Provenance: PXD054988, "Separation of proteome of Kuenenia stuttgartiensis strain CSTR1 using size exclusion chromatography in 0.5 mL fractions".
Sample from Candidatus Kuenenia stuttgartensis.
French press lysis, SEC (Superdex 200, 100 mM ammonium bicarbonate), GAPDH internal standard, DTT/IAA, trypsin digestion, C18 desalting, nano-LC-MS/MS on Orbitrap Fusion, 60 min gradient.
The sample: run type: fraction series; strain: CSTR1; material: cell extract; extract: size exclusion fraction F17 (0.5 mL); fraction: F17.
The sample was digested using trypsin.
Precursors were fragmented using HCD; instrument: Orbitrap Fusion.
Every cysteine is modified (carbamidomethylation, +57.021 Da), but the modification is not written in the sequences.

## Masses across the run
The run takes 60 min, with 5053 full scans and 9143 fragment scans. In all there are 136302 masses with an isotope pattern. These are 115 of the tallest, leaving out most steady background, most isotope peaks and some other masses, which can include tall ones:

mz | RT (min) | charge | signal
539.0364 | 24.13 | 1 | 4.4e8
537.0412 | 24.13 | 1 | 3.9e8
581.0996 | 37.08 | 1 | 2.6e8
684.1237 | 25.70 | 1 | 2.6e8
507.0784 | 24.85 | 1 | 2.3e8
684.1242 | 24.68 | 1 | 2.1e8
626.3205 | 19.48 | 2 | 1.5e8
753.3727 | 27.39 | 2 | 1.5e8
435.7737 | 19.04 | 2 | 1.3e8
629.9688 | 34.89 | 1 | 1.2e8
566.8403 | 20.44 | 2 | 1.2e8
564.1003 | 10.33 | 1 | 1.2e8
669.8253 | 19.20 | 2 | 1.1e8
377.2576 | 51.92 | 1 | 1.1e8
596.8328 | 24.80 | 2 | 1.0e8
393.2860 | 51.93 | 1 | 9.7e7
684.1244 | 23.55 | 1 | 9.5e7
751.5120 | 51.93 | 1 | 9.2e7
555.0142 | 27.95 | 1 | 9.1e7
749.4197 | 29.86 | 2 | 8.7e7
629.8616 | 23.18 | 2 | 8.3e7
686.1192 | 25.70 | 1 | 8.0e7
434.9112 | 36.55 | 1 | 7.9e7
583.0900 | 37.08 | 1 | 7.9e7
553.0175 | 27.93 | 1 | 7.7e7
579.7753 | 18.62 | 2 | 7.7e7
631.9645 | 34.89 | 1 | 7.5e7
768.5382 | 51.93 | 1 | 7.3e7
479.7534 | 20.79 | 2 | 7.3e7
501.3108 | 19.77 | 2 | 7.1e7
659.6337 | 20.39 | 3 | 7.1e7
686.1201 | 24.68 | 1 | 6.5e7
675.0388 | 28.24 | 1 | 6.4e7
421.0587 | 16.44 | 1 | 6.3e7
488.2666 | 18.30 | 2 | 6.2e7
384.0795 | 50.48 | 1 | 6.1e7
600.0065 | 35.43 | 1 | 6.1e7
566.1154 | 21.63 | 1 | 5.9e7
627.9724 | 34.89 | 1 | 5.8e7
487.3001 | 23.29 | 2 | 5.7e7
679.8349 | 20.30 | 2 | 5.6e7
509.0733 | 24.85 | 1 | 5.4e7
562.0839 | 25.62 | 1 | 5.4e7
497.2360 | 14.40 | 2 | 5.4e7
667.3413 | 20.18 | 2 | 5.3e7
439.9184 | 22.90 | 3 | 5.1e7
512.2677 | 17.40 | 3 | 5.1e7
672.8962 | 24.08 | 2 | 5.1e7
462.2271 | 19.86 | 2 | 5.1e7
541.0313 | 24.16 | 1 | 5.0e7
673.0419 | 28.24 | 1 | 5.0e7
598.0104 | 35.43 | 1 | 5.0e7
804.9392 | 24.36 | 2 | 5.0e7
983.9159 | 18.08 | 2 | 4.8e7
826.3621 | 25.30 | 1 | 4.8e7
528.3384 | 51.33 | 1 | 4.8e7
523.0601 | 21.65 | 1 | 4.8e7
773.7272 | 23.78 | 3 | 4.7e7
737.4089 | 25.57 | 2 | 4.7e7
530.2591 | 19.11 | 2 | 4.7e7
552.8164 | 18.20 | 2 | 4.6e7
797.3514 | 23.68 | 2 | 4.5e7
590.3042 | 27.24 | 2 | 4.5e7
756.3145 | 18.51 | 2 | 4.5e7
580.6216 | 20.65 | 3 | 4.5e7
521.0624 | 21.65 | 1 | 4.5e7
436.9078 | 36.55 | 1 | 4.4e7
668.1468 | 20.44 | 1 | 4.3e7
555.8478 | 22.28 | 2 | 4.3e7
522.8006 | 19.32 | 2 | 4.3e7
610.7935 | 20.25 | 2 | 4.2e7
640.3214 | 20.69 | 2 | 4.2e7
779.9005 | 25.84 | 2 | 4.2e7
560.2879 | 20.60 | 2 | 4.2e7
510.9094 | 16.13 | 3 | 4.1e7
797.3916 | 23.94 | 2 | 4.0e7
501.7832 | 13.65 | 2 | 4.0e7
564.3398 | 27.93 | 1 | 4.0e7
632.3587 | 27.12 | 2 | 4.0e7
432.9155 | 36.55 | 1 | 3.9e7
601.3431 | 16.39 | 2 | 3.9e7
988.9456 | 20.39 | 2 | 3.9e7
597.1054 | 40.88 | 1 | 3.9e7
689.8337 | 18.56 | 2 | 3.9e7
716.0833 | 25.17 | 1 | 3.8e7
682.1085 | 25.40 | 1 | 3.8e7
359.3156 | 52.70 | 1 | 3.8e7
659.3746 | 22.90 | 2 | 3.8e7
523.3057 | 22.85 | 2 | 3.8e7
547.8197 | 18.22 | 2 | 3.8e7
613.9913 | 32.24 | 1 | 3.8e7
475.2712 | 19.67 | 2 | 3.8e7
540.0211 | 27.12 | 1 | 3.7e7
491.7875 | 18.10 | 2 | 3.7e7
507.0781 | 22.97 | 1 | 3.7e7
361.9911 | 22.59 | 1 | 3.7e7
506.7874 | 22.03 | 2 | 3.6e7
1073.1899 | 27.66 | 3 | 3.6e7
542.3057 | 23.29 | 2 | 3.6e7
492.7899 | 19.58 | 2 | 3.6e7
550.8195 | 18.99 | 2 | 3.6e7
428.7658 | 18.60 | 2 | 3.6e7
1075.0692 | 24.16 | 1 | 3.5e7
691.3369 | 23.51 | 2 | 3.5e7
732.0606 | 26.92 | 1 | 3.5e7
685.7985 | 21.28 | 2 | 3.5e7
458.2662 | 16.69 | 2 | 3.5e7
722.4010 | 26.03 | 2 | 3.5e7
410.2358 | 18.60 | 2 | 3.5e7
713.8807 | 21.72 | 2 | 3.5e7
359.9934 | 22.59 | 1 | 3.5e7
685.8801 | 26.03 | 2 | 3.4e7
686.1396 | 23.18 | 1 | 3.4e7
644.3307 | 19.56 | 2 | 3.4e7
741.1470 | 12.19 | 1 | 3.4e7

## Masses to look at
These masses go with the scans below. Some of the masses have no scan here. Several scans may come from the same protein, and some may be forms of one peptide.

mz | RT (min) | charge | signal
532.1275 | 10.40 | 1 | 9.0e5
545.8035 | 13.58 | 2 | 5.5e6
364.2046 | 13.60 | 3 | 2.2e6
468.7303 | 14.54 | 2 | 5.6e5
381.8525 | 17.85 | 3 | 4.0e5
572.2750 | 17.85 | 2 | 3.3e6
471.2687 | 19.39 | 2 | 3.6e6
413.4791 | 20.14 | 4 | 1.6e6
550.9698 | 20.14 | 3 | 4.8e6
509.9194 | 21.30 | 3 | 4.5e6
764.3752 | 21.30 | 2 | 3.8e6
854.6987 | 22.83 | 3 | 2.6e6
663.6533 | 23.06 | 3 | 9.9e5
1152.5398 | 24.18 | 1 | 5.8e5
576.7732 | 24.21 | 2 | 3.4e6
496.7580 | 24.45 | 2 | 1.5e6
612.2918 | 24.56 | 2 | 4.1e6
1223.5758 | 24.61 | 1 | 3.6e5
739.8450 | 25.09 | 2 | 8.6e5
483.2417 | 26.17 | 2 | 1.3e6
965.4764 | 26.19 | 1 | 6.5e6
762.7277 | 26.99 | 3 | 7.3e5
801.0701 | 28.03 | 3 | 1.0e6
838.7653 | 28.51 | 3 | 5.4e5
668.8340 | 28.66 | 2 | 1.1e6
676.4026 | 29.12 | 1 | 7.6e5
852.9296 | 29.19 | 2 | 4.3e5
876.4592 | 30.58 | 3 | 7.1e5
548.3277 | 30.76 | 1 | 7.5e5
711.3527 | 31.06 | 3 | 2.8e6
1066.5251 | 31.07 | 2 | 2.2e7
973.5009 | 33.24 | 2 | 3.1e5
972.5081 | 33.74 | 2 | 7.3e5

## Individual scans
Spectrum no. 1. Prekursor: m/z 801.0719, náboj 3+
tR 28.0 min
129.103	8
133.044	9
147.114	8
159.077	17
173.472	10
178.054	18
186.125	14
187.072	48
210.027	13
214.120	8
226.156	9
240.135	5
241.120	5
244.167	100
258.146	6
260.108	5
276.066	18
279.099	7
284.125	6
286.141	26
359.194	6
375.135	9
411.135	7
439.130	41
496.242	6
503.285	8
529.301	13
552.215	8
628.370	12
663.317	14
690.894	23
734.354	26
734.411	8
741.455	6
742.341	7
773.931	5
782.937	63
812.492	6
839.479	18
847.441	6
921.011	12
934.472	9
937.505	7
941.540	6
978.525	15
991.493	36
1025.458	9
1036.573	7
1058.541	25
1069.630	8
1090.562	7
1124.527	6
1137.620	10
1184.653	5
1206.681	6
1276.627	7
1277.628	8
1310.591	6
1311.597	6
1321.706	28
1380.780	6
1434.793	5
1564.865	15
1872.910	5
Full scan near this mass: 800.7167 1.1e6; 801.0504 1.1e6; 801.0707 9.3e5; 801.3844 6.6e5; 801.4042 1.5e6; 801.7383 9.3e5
ID: DAVCDYLPSPVDKEAIVGIDPK [confident]
Source protein: Elongation factor G (fusA, Q1Q141, Kuenenia stuttgartiensis)
Peak annotations:
129.103: y1-H2O
133.044: imm C(cam)
147.114: y1
159.077: a2
187.072: b2
226.156: y2-H2O
244.167: y2
258.146: a3
260.108: int VC
276.066: int CD
279.099: int DY
286.141: b3
359.194: y3
375.135: int VCD
439.130: int CDY
496.242: int PSPVD
529.301: y5
552.215: int CDYL
628.370: y6
690.894: y13^2+
734.411: y14^2+
741.455: y7
773.931: y15-H2O^2+
782.937: y15^2+
812.492: y8
839.479: y16^2+
921.011: y17^2+
941.540: y9
978.525: y18^2+
1058.541: y19^2+
1069.630: y10
1184.653: y11
1380.780: y13
1564.865: y15
1872.910: b17

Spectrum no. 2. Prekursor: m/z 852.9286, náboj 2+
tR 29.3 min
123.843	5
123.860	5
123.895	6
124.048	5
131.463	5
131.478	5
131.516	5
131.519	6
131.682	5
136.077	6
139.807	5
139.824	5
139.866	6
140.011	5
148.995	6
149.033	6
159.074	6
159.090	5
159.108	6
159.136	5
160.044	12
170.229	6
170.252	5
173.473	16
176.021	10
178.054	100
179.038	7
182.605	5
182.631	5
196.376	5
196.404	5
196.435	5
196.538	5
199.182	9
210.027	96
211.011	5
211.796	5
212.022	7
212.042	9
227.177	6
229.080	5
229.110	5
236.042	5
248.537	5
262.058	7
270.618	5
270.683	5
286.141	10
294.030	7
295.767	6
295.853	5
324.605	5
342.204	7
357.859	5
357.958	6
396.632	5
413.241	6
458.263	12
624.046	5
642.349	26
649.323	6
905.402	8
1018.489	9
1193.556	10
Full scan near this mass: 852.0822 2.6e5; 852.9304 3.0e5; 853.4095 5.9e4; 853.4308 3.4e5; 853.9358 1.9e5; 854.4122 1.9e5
ID: LLDAVCDYLPSPVDK [leaning]
Source protein: Elongation factor G (fusA, Q1Q141, Kuenenia stuttgartiensis), if the peptide is right
Peak annotations:
136.077: imm Y
199.182: a2
227.177: b2
342.204: b3
413.241: b4
458.263: y4
642.349: y6
1193.556: y10

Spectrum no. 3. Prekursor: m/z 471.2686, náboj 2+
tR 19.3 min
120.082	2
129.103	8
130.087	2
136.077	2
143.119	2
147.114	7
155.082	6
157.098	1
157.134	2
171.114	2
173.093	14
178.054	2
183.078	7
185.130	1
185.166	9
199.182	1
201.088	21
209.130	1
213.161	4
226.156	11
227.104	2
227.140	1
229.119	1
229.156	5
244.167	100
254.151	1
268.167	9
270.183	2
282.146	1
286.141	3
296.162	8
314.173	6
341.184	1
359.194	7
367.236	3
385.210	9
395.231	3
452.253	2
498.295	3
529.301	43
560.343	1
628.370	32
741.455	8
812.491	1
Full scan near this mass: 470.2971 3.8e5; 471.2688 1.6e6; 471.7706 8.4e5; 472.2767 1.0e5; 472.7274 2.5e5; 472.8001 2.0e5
Compared with scan 1, this peptide measures about 1459.67 Da lighter. Recurring here: scan 1's y1, y2, y3, y5, y6, y7 and y8.
ID: EAIVGIDPK [confident]
Source protein: Elongation factor G (fusA, Q1Q141, Kuenenia stuttgartiensis)
Peak annotations:
129.103: y1-H2O
130.087: y1-NH3
143.119: int GI-CO
147.114: y1
157.098: int VG
157.134: int AI-CO
171.114: int GI
173.093: a2
183.078: b2-H2O
185.130: int AI
185.166: int IV-CO
201.088: b2
213.161: int IV
226.156: y2-H2O
227.140: y2-NH3
229.119: int ID
244.167: y2
270.183: int IVG
286.141: int GID
296.162: b3-H2O
314.173: b3
341.184: y3-H2O
359.194: y3
385.210: int VGID
395.231: b4-H2O
452.253: b5-H2O
529.301: y5
628.370: y6
741.455: y7
812.491: y8

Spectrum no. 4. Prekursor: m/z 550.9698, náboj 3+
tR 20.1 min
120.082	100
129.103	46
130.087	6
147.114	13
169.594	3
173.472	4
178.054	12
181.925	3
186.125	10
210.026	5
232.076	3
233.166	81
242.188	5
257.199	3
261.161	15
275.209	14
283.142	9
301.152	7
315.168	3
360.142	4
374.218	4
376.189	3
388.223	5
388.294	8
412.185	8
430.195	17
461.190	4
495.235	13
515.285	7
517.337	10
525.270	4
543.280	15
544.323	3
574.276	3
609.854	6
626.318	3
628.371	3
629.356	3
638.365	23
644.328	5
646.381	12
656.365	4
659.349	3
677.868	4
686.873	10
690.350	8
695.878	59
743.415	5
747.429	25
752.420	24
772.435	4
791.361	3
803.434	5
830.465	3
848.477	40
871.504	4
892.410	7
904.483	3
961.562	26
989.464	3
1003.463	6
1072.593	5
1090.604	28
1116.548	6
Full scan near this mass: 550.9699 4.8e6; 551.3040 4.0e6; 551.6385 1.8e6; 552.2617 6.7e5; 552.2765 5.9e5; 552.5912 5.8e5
ID: FLDGKEITTEEIKK [confident]
Source protein: Elongation factor G (fusA, Q1Q141, Kuenenia stuttgartiensis)
Peak annotations:
120.082: imm F
129.103: y1-H2O
130.087: y1-NH3
147.114: y1
186.125: int GK
233.166: a2
242.188: int IK
257.199: y2-H2O
261.161: b2
275.209: y2
301.152: int DGK
315.168: int GKE
360.142: int TEE
374.218: y6^2+
376.189: b3
388.294: y3
430.195: int DGKE
461.190: int TTEE
517.337: y4
609.854: y10^2+
628.371: y5-H2O
629.356: y5-NH3
638.365: y11^2+
646.381: y5
686.873: y12-H2O^2+
690.350: b6
695.878: y12^2+
743.415: y13-H2O^2+
747.429: y6
752.420: y13^2+
803.434: b7
830.465: y7-H2O
848.477: y7
904.483: b8
961.562: y8
1072.593: y9-H2O
1090.604: y9

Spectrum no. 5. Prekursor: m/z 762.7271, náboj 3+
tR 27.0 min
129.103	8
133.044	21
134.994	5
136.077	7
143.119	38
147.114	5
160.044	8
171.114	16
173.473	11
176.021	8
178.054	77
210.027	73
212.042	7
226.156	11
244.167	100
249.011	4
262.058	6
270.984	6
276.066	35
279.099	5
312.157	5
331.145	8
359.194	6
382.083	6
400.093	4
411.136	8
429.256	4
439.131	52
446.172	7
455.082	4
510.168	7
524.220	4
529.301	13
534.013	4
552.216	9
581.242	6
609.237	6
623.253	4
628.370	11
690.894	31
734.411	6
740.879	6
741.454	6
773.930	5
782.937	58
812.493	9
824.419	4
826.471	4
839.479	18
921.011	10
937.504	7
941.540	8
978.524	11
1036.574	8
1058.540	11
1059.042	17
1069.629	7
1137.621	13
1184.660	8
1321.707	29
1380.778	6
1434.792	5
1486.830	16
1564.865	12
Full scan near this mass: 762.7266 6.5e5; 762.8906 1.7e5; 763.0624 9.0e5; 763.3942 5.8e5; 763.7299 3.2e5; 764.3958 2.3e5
Compared with scan 1, the neutral mass is about 115.03 Da lighter. Recurring here: scan 1's y13^2+, y14^2+, y15, y15^2+, y16^2+, y17^2+, y18^2+ and y19^2+.
ID: AVCDYLPSPVDKEAIVGIDPK [confident]
Source protein: Elongation factor G (fusA, Q1Q141, Kuenenia stuttgartiensis)
Peak annotations:
129.103: y1-H2O
133.044: imm C(cam)
136.077: imm Y
143.119: a2
147.114: y1
171.114: b2
226.156: y2-H2O
244.167: y2
276.066: int CD
279.099: int DY
312.157: int PVD
331.145: b3
359.194: y3
439.131: int CDY
446.172: b4
529.301: y5
552.216: int CDYL
581.242: a5
609.237: b5
628.370: y6
690.894: y13^2+
734.411: y14^2+
741.454: y7
773.930: y15-H2O^2+
782.937: y15^2+
812.493: y8
839.479: y16^2+
921.011: y17^2+
941.540: y9
978.524: y18^2+
1058.540: y19^2+
1059.042: y19^2+ 13C
1069.629: y10
1184.660: y11
1380.778: y13
1564.865: y15

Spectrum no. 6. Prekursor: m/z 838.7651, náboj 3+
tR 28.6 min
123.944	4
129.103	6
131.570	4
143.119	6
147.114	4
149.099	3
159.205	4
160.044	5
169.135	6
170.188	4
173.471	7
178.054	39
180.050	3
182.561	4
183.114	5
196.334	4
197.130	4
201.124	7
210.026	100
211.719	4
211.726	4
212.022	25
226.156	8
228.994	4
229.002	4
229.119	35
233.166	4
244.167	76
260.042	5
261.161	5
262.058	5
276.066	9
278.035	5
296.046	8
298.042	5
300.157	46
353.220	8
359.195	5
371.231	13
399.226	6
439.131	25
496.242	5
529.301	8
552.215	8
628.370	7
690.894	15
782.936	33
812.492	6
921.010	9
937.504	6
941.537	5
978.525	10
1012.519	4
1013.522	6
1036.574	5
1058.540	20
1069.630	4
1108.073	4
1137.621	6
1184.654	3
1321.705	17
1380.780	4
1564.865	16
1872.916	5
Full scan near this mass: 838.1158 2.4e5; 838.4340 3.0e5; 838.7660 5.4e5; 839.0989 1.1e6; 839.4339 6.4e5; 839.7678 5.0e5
Compared with scan 1, the neutral mass is about 113.08 Da heavier. The peaks in common include that scan's y11, y13, y13^2+, y15, y15^2+, y17^2+, y18^2+ and y19^2+. Moved by the same mass: that scan's b2 to 300.157 (b3 here), b3 to 399.226 (b4 here).
ID: LDAVCDYLPSPVDKEAIVGIDPK [confident]
Source protein: Elongation factor G (fusA, Q1Q141, Kuenenia stuttgartiensis)
Peak annotations:
129.103: y1-H2O
147.114: y1
169.135: int PV-CO
197.130: int PV
201.124: a2
226.156: y2-H2O
229.119: b2
244.167: y2
276.066: int CD
300.157: b3
359.195: y3
371.231: y7^2+
399.226: b4
439.131: int CDY
496.242: int PSPVD
529.301: y5
552.215: int CDYL
628.370: y6
690.894: y13^2+
782.936: y15^2+
812.492: y8
921.010: y17^2+
941.537: y9
978.525: y18^2+
1058.540: y19^2+
1069.630: y10
1108.073: y20^2+
1184.654: y11
1380.780: y13
1564.865: y15

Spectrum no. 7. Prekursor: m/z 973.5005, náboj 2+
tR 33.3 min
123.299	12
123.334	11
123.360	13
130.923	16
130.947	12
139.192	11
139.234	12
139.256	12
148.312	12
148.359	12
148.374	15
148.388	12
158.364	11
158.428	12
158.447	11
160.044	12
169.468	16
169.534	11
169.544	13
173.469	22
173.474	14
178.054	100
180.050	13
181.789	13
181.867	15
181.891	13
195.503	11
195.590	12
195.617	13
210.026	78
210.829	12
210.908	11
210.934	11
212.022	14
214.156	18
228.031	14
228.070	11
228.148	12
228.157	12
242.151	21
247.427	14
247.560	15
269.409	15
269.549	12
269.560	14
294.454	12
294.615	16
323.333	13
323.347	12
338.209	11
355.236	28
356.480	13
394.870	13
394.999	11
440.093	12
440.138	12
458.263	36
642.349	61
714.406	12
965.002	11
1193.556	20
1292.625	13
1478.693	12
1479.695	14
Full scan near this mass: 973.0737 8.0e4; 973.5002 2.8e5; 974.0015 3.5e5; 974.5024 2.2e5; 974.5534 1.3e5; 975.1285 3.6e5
ID: QLLLDAVCDYLPSPVDK [fairly confident]
Source protein: Elongation factor G (fusA, Q1Q141, Kuenenia stuttgartiensis)
Peak annotations:
214.156: a2
242.151: b2
338.209: b3-NH3
355.236: b3
458.263: y4
642.349: y6
1193.556: y10
1292.625: y11
1478.693: y13
1479.695: y13 13C

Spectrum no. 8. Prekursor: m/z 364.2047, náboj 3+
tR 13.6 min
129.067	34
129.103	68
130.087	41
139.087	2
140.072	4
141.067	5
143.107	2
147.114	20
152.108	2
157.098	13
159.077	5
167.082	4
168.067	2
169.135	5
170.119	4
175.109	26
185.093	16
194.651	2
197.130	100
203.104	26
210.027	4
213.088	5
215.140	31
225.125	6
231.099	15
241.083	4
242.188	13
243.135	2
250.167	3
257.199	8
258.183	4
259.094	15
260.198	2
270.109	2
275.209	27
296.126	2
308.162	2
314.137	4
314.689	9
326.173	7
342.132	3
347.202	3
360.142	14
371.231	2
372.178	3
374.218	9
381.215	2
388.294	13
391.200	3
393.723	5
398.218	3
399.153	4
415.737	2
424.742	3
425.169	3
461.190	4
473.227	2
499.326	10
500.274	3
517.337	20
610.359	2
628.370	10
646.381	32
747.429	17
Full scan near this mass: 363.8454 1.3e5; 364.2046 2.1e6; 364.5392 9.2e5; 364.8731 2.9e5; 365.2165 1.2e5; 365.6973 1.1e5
Compared with scan 4, this peptide measures about 560.30 Da lighter. The peaks in common include scan 4's y1, y2, y3, y4, y5, y6 and y6^2+. Moved by the same mass: that scan's b7 to 243.135 (b2 here).
ID: EITTEEIKK [confident]
Source protein: Elongation factor G (fusA, Q1Q141, Kuenenia stuttgartiensis)
Peak annotations:
129.103: y1-H2O
130.087: y1-NH3
147.114: y1
194.651: y3^2+
215.140: a2
225.125: b2-H2O
243.135: b2
250.167: y4-H2O^2+
257.199: y2-H2O
258.183: y2-NH3
275.209: y2
314.689: y5-H2O^2+
326.173: b3-H2O
342.132: int TEE-H2O
360.142: int TEE
371.231: int EIK
372.178: int EEI
374.218: y6^2+
388.294: y3
415.737: y7-H2O^2+
424.742: y7^2+
461.190: int TTEE
473.227: int TEEI
499.326: y4-H2O
500.274: int EEIK
517.337: y4
628.370: y5-H2O
646.381: y5
747.429: y6

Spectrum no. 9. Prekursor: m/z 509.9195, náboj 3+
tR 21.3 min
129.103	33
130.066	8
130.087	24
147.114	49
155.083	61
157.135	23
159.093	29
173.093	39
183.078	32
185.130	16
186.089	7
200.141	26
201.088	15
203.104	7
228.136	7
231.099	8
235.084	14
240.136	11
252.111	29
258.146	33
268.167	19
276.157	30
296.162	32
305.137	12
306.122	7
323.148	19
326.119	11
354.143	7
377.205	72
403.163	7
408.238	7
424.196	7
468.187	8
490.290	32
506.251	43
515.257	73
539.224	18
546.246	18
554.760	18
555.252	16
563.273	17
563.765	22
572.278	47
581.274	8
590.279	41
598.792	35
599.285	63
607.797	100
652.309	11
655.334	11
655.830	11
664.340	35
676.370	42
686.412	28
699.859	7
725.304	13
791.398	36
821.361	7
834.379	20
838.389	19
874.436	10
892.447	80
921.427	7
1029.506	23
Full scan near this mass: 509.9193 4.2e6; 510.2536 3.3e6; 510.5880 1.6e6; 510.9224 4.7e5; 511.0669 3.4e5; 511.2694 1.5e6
ID: EALANHTDWLTEK [confident]
Source protein: Elongation factor G (fusA, Q1Q141, Kuenenia stuttgartiensis)
Peak annotations:
129.103: y1-H2O
130.087: y1-NH3
147.114: y1
157.135: int AL-CO
159.093: imm W
173.093: a2
183.078: b2-H2O
185.130: int AL
186.089: int AN
201.088: b2
203.104: int TE-CO
231.099: int TE
252.111: int NH
258.146: y2-H2O
276.157: y2
296.162: b3-H2O
323.148: int ANH
354.143: int HTD
377.205: y3
403.163: int TDW
424.196: int ANHT
468.187: int NHTD
490.290: y4
506.251: y8-H2O^2+
515.257: y8^2+
563.273: y9-H2O^2+
563.765: y9-NH3^2+
572.278: y9^2+
598.792: y10-H2O^2+
599.285: y10-NH3^2+
607.797: y10^2+
655.334: y11-H2O^2+
655.830: y11-NH3^2+
664.340: y11^2+
676.370: y5
699.859: y12^2+
791.398: y6
834.379: b8-H2O
874.436: y7-H2O
892.447: y7
1029.506: y8

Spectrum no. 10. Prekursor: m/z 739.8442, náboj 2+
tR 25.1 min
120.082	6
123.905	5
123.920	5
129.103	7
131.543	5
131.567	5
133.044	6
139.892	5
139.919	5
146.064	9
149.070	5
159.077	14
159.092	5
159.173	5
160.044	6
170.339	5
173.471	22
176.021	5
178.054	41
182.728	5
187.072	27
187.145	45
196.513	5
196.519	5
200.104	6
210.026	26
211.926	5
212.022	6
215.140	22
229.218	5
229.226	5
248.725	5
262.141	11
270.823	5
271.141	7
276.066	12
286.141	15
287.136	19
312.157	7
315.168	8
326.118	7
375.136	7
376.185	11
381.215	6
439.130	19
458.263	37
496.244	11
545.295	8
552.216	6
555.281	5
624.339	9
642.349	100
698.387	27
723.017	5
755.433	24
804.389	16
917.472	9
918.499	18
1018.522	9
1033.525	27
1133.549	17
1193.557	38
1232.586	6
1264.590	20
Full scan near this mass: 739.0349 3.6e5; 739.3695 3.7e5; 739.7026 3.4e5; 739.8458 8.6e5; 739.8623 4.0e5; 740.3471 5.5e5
Relative to scan 7, this peptide measures about 467.31 Da lighter. Recurring here: that scan's y4, y6 and y10.
ID: DAVCDYLPSPVDK [confident]
Source protein: Elongation factor G (fusA, Q1Q141, Kuenenia stuttgartiensis)
Peak annotations:
129.103: y1-H2O
133.044: imm C(cam)
159.077: a2
187.072: b2
262.141: y2
286.141: b3
312.157: int PVD
375.136: int VCD
381.215: int PSPV
439.130: int CDY
458.263: y4
496.244: int PSPVD
545.295: y5
552.216: int CDYL
624.339: y6-H2O
642.349: y6
755.433: y7
918.499: y8
1033.525: y9
1193.557: y10

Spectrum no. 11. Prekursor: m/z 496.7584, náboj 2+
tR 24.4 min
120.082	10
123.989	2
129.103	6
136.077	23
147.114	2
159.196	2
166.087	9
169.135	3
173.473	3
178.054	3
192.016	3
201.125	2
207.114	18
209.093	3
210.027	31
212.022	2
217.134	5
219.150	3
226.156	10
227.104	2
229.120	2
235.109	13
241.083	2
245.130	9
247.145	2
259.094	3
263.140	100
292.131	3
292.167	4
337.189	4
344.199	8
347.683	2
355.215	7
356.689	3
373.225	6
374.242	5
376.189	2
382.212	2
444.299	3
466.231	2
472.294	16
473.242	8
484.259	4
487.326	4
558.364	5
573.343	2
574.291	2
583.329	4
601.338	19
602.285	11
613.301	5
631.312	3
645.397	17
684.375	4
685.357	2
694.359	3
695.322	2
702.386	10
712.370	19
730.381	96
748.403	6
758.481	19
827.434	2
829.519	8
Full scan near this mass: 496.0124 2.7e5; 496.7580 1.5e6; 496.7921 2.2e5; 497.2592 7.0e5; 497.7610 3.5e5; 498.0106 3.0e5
ID: KPFVEEPF [confident]
Source protein: Elongation factor G (fusA, Q1Q141, Kuenenia stuttgartiensis)
Peak annotations:
120.082: imm F
166.087: y1
201.125: int VE-CO
209.093: int EP-H2O
219.150: int FV-CO
226.156: b2
227.104: int EP
229.120: int VE
241.083: int EE-H2O
245.130: y2-H2O
247.145: int FV
259.094: int EE
263.140: y2
292.167: b5-H2O^2+
344.199: int PFV
355.215: b3-H2O
356.689: b6-H2O^2+
373.225: b3
376.189: int FVE
444.299: a4
472.294: b4
473.242: int PFVE
573.343: a5
583.329: b5-H2O
601.338: b5
602.285: y5-H2O
702.386: a6
712.370: b6-H2O
730.381: b6
827.434: b7

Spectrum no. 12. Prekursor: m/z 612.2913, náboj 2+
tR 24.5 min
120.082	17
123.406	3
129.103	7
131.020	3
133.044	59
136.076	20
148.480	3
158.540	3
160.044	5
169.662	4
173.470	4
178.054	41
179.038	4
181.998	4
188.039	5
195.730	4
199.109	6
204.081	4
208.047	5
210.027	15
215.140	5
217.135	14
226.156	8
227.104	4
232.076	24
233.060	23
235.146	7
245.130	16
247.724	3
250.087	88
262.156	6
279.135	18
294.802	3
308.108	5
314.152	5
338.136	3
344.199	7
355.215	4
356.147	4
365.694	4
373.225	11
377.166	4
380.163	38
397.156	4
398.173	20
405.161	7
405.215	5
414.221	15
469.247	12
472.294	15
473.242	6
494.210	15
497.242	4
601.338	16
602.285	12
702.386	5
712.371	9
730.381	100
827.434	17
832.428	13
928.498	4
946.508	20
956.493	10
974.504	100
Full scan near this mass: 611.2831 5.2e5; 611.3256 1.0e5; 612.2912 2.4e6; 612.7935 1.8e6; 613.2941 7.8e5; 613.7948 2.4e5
Against scan 11, the neutral mass is about 231.07 Da heavier. Recurring here: that scan's b2, b3, b4, b5, b6 and b7. Moved by the same mass: that scan's y1 to 397.156 (y3 here), y2 to 494.210 (y4 here).
ID: KPFVEEPFCA [confident]
Source protein: Elongation factor G (fusA, Q1Q141, Kuenenia stuttgartiensis)
Peak annotations:
120.082: imm F
133.044: imm C(cam)
199.109: int EP-CO
217.135: int PF-CO
226.156: b2
227.104: int EP
232.076: y2-H2O
245.130: int PF
250.087: y2
308.108: int FC
338.136: int EEP-H2O
344.199: int PFV
355.215: b3-H2O
356.147: int EEP
365.694: b6^2+
373.225: b3
397.156: y3
405.161: int PFC
405.215: b7-H2O^2+
414.221: b7^2+
472.294: b4
473.242: int PFVE
494.210: y4
601.338: b5
602.285: int PFVEE
702.386: a6
712.371: b6-H2O
730.381: b6
827.434: b7
946.508: a8
956.493: b8-H2O
974.504: b8

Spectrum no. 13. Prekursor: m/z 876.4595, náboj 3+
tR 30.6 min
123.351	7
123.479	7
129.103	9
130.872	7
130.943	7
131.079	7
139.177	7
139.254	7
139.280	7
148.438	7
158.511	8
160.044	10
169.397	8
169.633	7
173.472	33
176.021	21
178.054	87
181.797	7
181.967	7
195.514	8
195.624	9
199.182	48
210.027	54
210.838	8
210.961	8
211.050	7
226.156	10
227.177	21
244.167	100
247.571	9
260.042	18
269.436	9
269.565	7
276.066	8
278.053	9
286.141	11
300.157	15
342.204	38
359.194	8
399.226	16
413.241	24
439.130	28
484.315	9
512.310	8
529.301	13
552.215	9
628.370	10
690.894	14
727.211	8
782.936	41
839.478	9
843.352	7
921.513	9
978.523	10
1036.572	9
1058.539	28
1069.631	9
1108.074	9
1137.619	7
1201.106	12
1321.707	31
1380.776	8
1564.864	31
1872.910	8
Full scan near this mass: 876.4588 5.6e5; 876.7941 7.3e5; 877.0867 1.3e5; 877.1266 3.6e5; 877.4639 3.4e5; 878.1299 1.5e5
Against scan 6, this peptide measures about 113.08 Da heavier. The peaks in common include scan 6's y10, y13, y13^2+, y15, y15^2+, y18^2+, y19^2+ and y20^2+. Moved by the same mass: that scan's b2 to 342.204 (b3 here), b3 to 413.241 (b4 here), b4 to 512.310 (b5 here).
ID: LLDAVCDYLPSPVDKEAIVGIDPK [confident]
Source protein: Elongation factor G (fusA, Q1Q141, Kuenenia stuttgartiensis)
Peak annotations:
129.103: y1-H2O
199.182: a2
226.156: y2-H2O
227.177: b2
244.167: y2
276.066: int CD
286.141: int DAV
300.157: int LDA
342.204: b3
359.194: y3
399.226: int LDAV
413.241: b4
439.130: int CDY
484.315: a5
512.310: b5
529.301: y5
552.215: int CDYL
628.370: y6
690.894: y13^2+
782.936: y15^2+
839.478: y16^2+
978.523: y18^2+
1058.539: y19^2+
1069.631: y10
1108.074: y20^2+
1201.106: y22^2+
1380.776: y13
1564.864: y15

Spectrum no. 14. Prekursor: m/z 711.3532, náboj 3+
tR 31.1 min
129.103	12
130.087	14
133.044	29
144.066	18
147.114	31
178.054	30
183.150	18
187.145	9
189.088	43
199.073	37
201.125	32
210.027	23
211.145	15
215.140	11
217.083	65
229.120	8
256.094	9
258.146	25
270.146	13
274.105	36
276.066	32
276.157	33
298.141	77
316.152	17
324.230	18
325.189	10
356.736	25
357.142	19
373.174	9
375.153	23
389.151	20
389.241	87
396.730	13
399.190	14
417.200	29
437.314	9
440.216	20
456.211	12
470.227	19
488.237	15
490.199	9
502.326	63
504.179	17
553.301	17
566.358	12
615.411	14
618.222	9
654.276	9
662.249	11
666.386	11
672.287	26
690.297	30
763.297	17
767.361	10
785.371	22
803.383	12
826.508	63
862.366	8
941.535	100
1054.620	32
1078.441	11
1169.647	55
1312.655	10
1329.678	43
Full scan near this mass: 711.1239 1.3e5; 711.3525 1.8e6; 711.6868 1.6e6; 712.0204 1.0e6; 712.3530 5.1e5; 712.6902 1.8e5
ID: DTVTGDTLCDLDNPIILEK [confident]
Source protein: Elongation factor G (fusA, Q1Q141, Kuenenia stuttgartiensis)
Peak annotations:
129.103: y1-H2O
130.087: y1-NH3
133.044: imm C(cam)
147.114: y1
183.150: int PI-CO
187.145: int TL-CO
189.088: a2
199.073: b2-H2O
201.125: int TV
211.145: int PI
215.140: int TL
217.083: b2
229.120: int DL
256.094: int TGD-H2O
258.146: y2-H2O
274.105: int TGD
276.066: int CD
276.157: y2
298.141: b3-H2O
316.152: b3
324.230: int PII
325.189: int NPI
356.736: y6^2+
373.174: int VTGD
375.153: int TGDT
389.151: int LCD
389.241: y3
399.190: b4-H2O
417.200: b4
437.314: int PIIL
440.216: int LDNP
456.211: b5-H2O
490.199: int DTLC
502.326: y4
504.179: int CDLD
566.358: int PIILE
615.411: y5
672.287: b7-H2O
690.297: b7
785.371: b8-H2O
803.383: b8
826.508: y7
941.535: y8
1054.620: y9
1078.441: b10
1169.647: y10
1312.655: y11-NH3
1329.678: y11

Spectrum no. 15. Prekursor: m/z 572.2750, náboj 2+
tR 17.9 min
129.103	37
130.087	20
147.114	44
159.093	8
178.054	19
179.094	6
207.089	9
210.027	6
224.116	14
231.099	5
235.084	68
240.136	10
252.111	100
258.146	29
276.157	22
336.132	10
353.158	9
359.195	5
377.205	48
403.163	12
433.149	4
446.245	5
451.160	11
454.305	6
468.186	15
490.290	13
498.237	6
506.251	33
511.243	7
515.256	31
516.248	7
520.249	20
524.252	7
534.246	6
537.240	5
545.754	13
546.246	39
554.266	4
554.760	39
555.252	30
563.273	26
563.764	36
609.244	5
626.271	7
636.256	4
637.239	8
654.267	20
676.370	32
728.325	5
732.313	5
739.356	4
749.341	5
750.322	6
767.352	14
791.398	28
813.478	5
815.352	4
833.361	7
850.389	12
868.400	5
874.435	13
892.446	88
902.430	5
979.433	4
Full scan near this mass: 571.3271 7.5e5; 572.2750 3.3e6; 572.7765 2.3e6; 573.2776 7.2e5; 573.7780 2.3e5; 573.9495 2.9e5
Against scan 9, this peptide measures about 384.20 Da lighter. The peaks in common include that scan's y1, y2, y3, y4, y5, y6, y7 and y8^2+.
ID: NHTDWLTEK [confident]
Source protein: Elongation factor G (fusA, Q1Q141, Kuenenia stuttgartiensis)
Peak annotations:
129.103: y1-H2O
130.087: y1-NH3
147.114: y1
159.093: imm W
224.116: a2
231.099: int TE
235.084: b2-NH3
252.111: b2
258.146: y2-H2O
276.157: y2
336.132: b3-NH3
353.158: b3
359.195: y3-H2O
377.205: y3
403.163: int TDW
451.160: b4-NH3
468.186: b4
490.290: y4
506.251: y8-H2O^2+
515.256: y8^2+
516.248: int TDWL
563.273: parent-H2O^2+
563.764: parent-NH3^2+
626.271: a5
636.256: b5-H2O
637.239: b5-NH3
654.267: b5
676.370: y5
739.356: a6
749.341: b6-H2O
750.322: b6-NH3
767.352: b6
791.398: y6
850.389: b7-H2O
868.400: b7
874.435: y7-H2O
892.446: y7
979.433: b8-H2O

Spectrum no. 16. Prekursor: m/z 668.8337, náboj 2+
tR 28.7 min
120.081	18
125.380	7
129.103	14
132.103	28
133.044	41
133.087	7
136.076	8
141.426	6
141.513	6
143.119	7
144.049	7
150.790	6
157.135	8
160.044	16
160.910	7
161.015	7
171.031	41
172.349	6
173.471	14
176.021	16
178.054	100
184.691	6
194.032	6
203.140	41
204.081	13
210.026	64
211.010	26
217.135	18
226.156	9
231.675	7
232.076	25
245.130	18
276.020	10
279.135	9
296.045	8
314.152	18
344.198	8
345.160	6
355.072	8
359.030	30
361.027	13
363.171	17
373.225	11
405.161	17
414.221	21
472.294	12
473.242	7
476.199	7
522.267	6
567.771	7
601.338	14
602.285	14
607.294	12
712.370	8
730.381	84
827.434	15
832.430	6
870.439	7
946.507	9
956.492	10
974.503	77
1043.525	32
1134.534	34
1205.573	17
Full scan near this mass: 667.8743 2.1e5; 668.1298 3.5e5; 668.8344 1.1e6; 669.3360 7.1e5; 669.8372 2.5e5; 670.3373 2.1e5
Against scan 12, the neutral mass is about 113.08 Da heavier. The peaks in common include scan 12's b2, b3, b4, b5, b6, b7, b7^2+ and b8. Shifted by that mass: scan 12's y2 to 363.171 (y3 here), y4 to 607.294 (y5 here).
ID: KPFVEEPFCAL [confident]
Source protein: Elongation factor G (fusA, Q1Q141, Kuenenia stuttgartiensis)
Peak annotations:
120.081: imm F
132.103: y1
133.044: imm C(cam)
203.140: y2
226.156: b2
344.198: int PFV
345.160: y3-H2O
363.171: y3
373.225: b3
405.161: int PFC
414.221: b7^2+
472.294: b4
473.242: int PFVE
476.199: int PFCA
567.771: b9^2+
601.338: b5
602.285: int PFVEE
607.294: y5
712.370: b6-H2O
730.381: b6
827.434: b7
946.507: a8
956.492: b8-H2O
974.503: b8
1134.534: b9
1205.573: b10

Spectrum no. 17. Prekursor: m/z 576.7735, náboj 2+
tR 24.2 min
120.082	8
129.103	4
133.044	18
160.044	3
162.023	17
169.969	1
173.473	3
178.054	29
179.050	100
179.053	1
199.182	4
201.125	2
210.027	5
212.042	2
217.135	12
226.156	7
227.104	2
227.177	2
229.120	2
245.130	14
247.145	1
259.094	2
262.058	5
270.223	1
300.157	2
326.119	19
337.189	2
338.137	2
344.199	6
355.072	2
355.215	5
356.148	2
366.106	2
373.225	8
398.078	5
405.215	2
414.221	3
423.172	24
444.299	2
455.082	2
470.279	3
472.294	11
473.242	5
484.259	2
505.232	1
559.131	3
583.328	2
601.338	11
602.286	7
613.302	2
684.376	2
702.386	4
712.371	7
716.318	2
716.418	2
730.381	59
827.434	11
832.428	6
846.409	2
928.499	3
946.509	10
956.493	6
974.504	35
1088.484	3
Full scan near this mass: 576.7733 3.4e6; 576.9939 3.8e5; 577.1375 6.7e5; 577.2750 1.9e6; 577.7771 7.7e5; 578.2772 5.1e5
Compared with scan 12, this peptide measures about 71.04 Da lighter. Shared peaks include scan 12's b2, b3, b4, b5, b6, b7, b7^2+ and b8. Moved by the same mass: that scan's y2 to 179.050 (y1 here), y3 to 326.119 (y2 here), y4 to 423.172 (y3 here).
ID: KPFVEEPFC [confident]
Source protein: Elongation factor G (fusA, Q1Q141, Kuenenia stuttgartiensis)
Peak annotations:
120.082: imm F
133.044: imm C(cam)
179.050: y1
201.125: int VE-CO
217.135: int PF-CO
226.156: b2
227.104: int EP
229.120: int VE
245.130: int PF
247.145: int FV
259.094: int EE
326.119: y2
338.137: int EEP-H2O
344.199: int PFV
355.215: b3-H2O
356.148: int EEP
373.225: b3
405.215: b7-H2O^2+
414.221: b7^2+
423.172: y3
444.299: a4
472.294: b4
473.242: int PFVE
505.232: int FVEE
583.328: b5-H2O
601.338: b5
602.286: int PFVEE
702.386: a6
712.371: b6-H2O
730.381: b6
827.434: b7
946.509: a8
956.493: b8-H2O
974.504: b8

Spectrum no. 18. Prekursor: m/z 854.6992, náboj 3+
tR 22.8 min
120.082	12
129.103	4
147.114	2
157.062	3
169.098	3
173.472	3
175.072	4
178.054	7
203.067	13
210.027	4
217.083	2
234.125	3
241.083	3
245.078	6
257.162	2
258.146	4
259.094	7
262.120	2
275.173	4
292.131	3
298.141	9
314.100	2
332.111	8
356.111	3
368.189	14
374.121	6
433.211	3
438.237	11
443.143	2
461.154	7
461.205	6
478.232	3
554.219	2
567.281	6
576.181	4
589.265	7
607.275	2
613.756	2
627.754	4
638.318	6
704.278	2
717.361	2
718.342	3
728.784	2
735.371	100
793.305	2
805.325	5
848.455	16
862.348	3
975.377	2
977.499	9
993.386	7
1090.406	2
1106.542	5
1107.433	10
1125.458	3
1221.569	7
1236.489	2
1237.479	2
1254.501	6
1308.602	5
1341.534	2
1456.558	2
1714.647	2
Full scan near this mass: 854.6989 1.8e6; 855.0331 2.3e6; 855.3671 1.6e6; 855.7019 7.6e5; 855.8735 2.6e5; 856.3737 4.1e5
ID: SDEEDKTGMNFSDEEIPAEYQK [confident]
Source protein: Elongation factor G (fusA, Q1Q141, Kuenenia stuttgartiensis)
Peak annotations:
120.082: imm F
129.103: y1-H2O
147.114: y1
169.098: int PA
175.072: a2
203.067: b2
217.083: int DE-CO
234.125: int NF-CO
241.083: int EE-H2O
245.078: int DE
257.162: y2-H2O
258.146: y2-NH3
259.094: int EE
262.120: int NF
275.173: y2
292.131: int YQ
298.141: int PAE
314.100: b3-H2O
332.111: b3
356.111: int DEE-H2O
368.189: y6^2+
374.121: int DEE
438.237: y3
443.143: b4-H2O
461.154: b4
461.205: int PAEY
554.219: b10^2+
567.281: y4
576.181: b5
589.265: int PAEYQ
627.754: b11^2+
638.318: y5
704.278: b6
717.361: y6-H2O
718.342: y6-NH3
728.784: b13^2+
735.371: y6
793.305: b14^2+
805.325: b7
848.455: y7
862.348: b8
975.377: b9-H2O
977.499: y8
993.386: b9
1090.406: b10-NH3
1106.542: y9
1107.433: b10
1221.569: y10
1236.489: b11-H2O
1237.479: b11-NH3
1254.501: b11
1308.602: y11
1341.534: b12
1456.558: b13
1714.647: b15

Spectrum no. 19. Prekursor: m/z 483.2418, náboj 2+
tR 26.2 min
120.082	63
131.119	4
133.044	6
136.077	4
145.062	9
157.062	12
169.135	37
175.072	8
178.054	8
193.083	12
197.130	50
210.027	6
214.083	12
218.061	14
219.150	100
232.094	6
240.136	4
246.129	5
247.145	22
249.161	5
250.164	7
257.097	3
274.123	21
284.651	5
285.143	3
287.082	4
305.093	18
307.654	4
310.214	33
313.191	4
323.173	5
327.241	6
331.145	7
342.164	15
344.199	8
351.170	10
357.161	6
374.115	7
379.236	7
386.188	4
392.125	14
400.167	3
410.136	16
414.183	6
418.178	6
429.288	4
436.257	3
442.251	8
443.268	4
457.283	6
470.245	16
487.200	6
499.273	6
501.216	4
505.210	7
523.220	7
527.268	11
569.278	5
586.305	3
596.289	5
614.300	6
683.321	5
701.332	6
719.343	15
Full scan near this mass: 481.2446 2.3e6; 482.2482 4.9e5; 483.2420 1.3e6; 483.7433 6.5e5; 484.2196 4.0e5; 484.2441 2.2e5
ID: FVPVLCGSS [confident]
Source protein: Elongation factor G (fusA, Q1Q141, Kuenenia stuttgartiensis)
Peak annotations:
120.082: imm F
133.044: imm C(cam)
175.072: y2-H2O
193.083: y2
219.150: a2
232.094: y3-H2O
247.145: b2
287.082: int CGS-H2O
305.093: int CGS
310.214: int PVL
331.145: int LCG
344.199: b3
392.125: y4-H2O
410.136: y4
418.178: int LCGS
443.268: b4
470.245: int PVLC
505.210: y5-H2O
523.220: y5
527.268: int PVLCG
614.300: int PVLCGS
701.332: y7-H2O
719.343: y7

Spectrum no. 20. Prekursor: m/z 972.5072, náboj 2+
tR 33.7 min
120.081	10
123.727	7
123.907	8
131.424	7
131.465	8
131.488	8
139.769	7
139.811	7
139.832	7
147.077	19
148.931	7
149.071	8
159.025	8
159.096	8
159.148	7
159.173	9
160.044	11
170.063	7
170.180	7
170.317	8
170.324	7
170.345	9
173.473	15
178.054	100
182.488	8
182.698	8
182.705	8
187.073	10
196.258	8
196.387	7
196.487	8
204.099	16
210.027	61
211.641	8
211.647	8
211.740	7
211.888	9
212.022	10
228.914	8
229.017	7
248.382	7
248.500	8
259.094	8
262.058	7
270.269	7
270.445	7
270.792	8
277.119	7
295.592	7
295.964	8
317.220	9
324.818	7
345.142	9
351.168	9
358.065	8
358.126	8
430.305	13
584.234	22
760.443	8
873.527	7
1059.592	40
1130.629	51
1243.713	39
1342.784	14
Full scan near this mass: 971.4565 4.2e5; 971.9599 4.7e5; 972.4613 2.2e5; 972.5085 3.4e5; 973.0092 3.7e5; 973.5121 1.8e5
ID: EQTNEVIAGEICAVIGLK [fairly confident]
Source protein: Elongation factor G (fusA, Q1Q141, Kuenenia stuttgartiensis)
Peak annotations:
317.220: y3
345.142: int TNE
430.305: y4
584.234: b5-H2O
760.443: y7
873.527: y8
1059.592: y10
1130.629: y11
1243.713: y12
1342.784: y13

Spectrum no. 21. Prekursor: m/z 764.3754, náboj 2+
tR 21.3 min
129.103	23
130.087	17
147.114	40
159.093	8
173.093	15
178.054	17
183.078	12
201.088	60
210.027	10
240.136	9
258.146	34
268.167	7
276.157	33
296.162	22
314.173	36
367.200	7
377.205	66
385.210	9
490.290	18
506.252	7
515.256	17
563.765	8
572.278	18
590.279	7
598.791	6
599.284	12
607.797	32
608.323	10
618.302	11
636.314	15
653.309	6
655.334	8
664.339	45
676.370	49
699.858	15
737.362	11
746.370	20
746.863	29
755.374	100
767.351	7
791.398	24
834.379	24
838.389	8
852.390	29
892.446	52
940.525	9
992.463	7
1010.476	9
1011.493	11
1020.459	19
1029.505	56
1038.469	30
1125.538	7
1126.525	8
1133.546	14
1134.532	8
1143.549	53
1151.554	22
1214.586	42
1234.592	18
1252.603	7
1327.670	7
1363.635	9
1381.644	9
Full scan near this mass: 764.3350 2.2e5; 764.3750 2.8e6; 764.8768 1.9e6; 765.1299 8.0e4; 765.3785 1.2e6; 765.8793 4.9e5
The same neutral mass as scan 9, at another charge and at about the same time. The peaks in common include scan 9's y6, y7, y8, y8^2+, y9^2+, y10^2+, y11^2+ and y12^2+.
ID: EALANHTDWLTEK [confident]
Source protein: Elongation factor G (fusA, Q1Q141, Kuenenia stuttgartiensis)
Peak annotations:
129.103: y1-H2O
130.087: y1-NH3
147.114: y1
159.093: imm W
173.093: a2
183.078: b2-H2O
201.088: b2
258.146: y2-H2O
276.157: y2
296.162: b3-H2O
314.173: b3
367.200: b4-H2O
377.205: y3
385.210: b4
490.290: y4
506.252: y8-H2O^2+
515.256: y8^2+
563.765: y9-NH3^2+
572.278: y9^2+
598.791: y10-H2O^2+
599.284: y10-NH3^2+
607.797: y10^2+
608.323: a6
618.302: b6-H2O
636.314: b6
655.334: y11-H2O^2+
664.339: y11^2+
676.370: y5
699.858: y12^2+
737.362: b7
755.374: parent-H2O^2+
791.398: y6
834.379: b8-H2O
852.390: b8
892.446: y7
1010.476: a9
1011.493: y8-H2O
1020.459: b9-H2O
1029.505: y8
1038.469: b9
1125.538: y9-H2O
1126.525: y9-NH3
1133.546: b10-H2O
1134.532: b10-NH3
1143.549: y9
1151.554: b10
1214.586: y10
1234.592: b11-H2O
1252.603: b11
1327.670: y11
1363.635: b12-H2O
1381.644: b12

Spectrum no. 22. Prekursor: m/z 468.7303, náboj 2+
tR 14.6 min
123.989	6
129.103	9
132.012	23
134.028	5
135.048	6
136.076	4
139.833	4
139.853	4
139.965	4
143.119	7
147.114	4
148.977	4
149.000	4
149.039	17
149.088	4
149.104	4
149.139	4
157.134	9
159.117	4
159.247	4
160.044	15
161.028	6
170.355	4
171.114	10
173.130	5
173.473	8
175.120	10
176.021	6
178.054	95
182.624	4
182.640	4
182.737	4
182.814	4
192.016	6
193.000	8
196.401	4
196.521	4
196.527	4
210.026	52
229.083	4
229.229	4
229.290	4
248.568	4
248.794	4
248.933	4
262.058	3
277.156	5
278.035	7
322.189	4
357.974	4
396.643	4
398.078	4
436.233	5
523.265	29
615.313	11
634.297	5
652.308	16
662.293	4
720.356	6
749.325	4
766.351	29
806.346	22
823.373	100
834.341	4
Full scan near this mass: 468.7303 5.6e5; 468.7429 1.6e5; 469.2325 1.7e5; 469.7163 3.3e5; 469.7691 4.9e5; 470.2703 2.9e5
ID: IGNESNFR [confident]
Source protein: Elongation factor G (fusA, Q1Q141, Kuenenia stuttgartiensis)
Peak annotations:
143.119: a2
171.114: b2
175.120: y1
322.189: y2
436.233: y3
523.265: y4
634.297: y5-H2O
652.308: y5
749.325: y6-NH3
766.351: y6
806.346: y7-NH3
823.373: y7

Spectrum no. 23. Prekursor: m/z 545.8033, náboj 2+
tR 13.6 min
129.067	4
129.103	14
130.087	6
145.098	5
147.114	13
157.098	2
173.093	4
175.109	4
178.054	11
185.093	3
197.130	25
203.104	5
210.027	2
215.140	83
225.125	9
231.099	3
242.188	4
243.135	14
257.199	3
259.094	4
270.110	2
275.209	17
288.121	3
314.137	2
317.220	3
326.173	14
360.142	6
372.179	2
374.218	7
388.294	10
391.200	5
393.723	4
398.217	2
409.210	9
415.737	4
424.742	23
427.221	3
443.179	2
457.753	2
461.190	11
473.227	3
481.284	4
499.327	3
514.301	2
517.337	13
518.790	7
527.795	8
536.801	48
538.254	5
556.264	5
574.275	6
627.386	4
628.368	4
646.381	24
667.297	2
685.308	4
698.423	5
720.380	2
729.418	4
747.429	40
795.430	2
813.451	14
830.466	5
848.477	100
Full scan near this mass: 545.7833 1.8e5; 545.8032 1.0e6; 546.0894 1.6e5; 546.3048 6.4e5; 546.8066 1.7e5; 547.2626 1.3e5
The same neutral mass as scan 8, in a different charge state and at about the same time. Shared peaks include that scan's y1, y2, y3, y4, y5, y6, y6^2+ and y7^2+.
ID: EITTEEIKK [confident]
Source protein: Elongation factor G (fusA, Q1Q141, Kuenenia stuttgartiensis)
Peak annotations:
129.103: y1-H2O
130.087: y1-NH3
147.114: y1
175.109: int TT-CO
185.093: int TT-H2O
203.104: int TT
215.140: a2
225.125: b2-H2O
231.099: int TE
242.188: int IK
243.135: b2
257.199: y2-H2O
259.094: int EE
275.209: y2
326.173: b3-H2O
360.142: int TEE
372.179: int EEI
374.218: y6^2+
388.294: y3
415.737: y7-H2O^2+
424.742: y7^2+
427.221: b4-H2O
461.190: int TTEE
473.227: int TEEI
481.284: y8^2+
499.327: y4-H2O
517.337: y4
536.801: parent-H2O^2+
556.264: b5-H2O
574.275: b5
628.368: y5-H2O
646.381: y5
685.308: b6-H2O
729.418: y6-H2O
747.429: y6
830.466: y7-H2O
848.477: y7

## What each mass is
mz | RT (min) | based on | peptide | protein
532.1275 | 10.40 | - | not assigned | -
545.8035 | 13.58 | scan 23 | EITTEEIKK | fusA
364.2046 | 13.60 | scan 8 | EITTEEIKK | fusA
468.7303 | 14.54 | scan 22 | IGNESNFR | fusA
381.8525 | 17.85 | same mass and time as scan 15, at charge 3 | NHTDWLTEK | fusA
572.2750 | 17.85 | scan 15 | NHTDWLTEK | fusA
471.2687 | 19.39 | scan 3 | EAIVGIDPK | fusA
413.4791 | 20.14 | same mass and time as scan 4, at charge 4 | FLDGKEITTEEIKK | fusA
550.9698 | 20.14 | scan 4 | FLDGKEITTEEIKK | fusA
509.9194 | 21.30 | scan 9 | EALANHTDWLTEK | fusA
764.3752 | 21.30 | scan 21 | EALANHTDWLTEK | fusA
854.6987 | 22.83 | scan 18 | SDEEDKTGMNFSDEEIPAEYQK | fusA
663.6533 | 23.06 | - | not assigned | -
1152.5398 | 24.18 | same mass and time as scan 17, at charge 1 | KPFVEEPFC | fusA
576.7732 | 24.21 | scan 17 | KPFVEEPFC | fusA
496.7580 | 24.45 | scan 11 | KPFVEEPF | fusA
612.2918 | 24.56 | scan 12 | KPFVEEPFCA | fusA
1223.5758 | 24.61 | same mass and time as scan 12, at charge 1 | KPFVEEPFCA | fusA
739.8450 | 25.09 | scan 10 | DAVCDYLPSPVDK | fusA
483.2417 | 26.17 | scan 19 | FVPVLCGSS | fusA
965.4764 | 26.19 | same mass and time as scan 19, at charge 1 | FVPVLCGSS | fusA
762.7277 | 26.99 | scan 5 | AVCDYLPSPVDKEAIVGIDPK | fusA
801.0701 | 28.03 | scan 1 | DAVCDYLPSPVDKEAIVGIDPK | fusA
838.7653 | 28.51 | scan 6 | LDAVCDYLPSPVDKEAIVGIDPK | fusA
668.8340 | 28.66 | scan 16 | KPFVEEPFCAL | fusA
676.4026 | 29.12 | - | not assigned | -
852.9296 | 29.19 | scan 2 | LLDAVCDYLPSPVDK (uncertain) | fusA, if the peptide is right
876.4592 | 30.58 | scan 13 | LLDAVCDYLPSPVDKEAIVGIDPK | fusA
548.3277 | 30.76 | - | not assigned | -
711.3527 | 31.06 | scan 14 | DTVTGDTLCDLDNPIILEK | fusA
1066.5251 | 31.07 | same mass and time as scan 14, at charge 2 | DTVTGDTLCDLDNPIILEK | fusA
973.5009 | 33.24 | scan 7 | QLLLDAVCDYLPSPVDK | fusA
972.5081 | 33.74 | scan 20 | EQTNEVIAGEICAVIGLK | fusA

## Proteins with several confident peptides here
- Scans 1, 3, 4, 5, 6, 7, 8, 9, 10, 11, 12, 13, 14, 15, 16, 17, 18, 19, 20, 21, 22 and 23: 20 peptides of Elongation factor G (fusA, Q1Q141, Kuenenia stuttgartiensis). These scans cover residues 162-169, 183-204, 215-241, 252-260, 267-292, 300-310 and 361-397 of its 685 residues. Scan 2 may belong here too.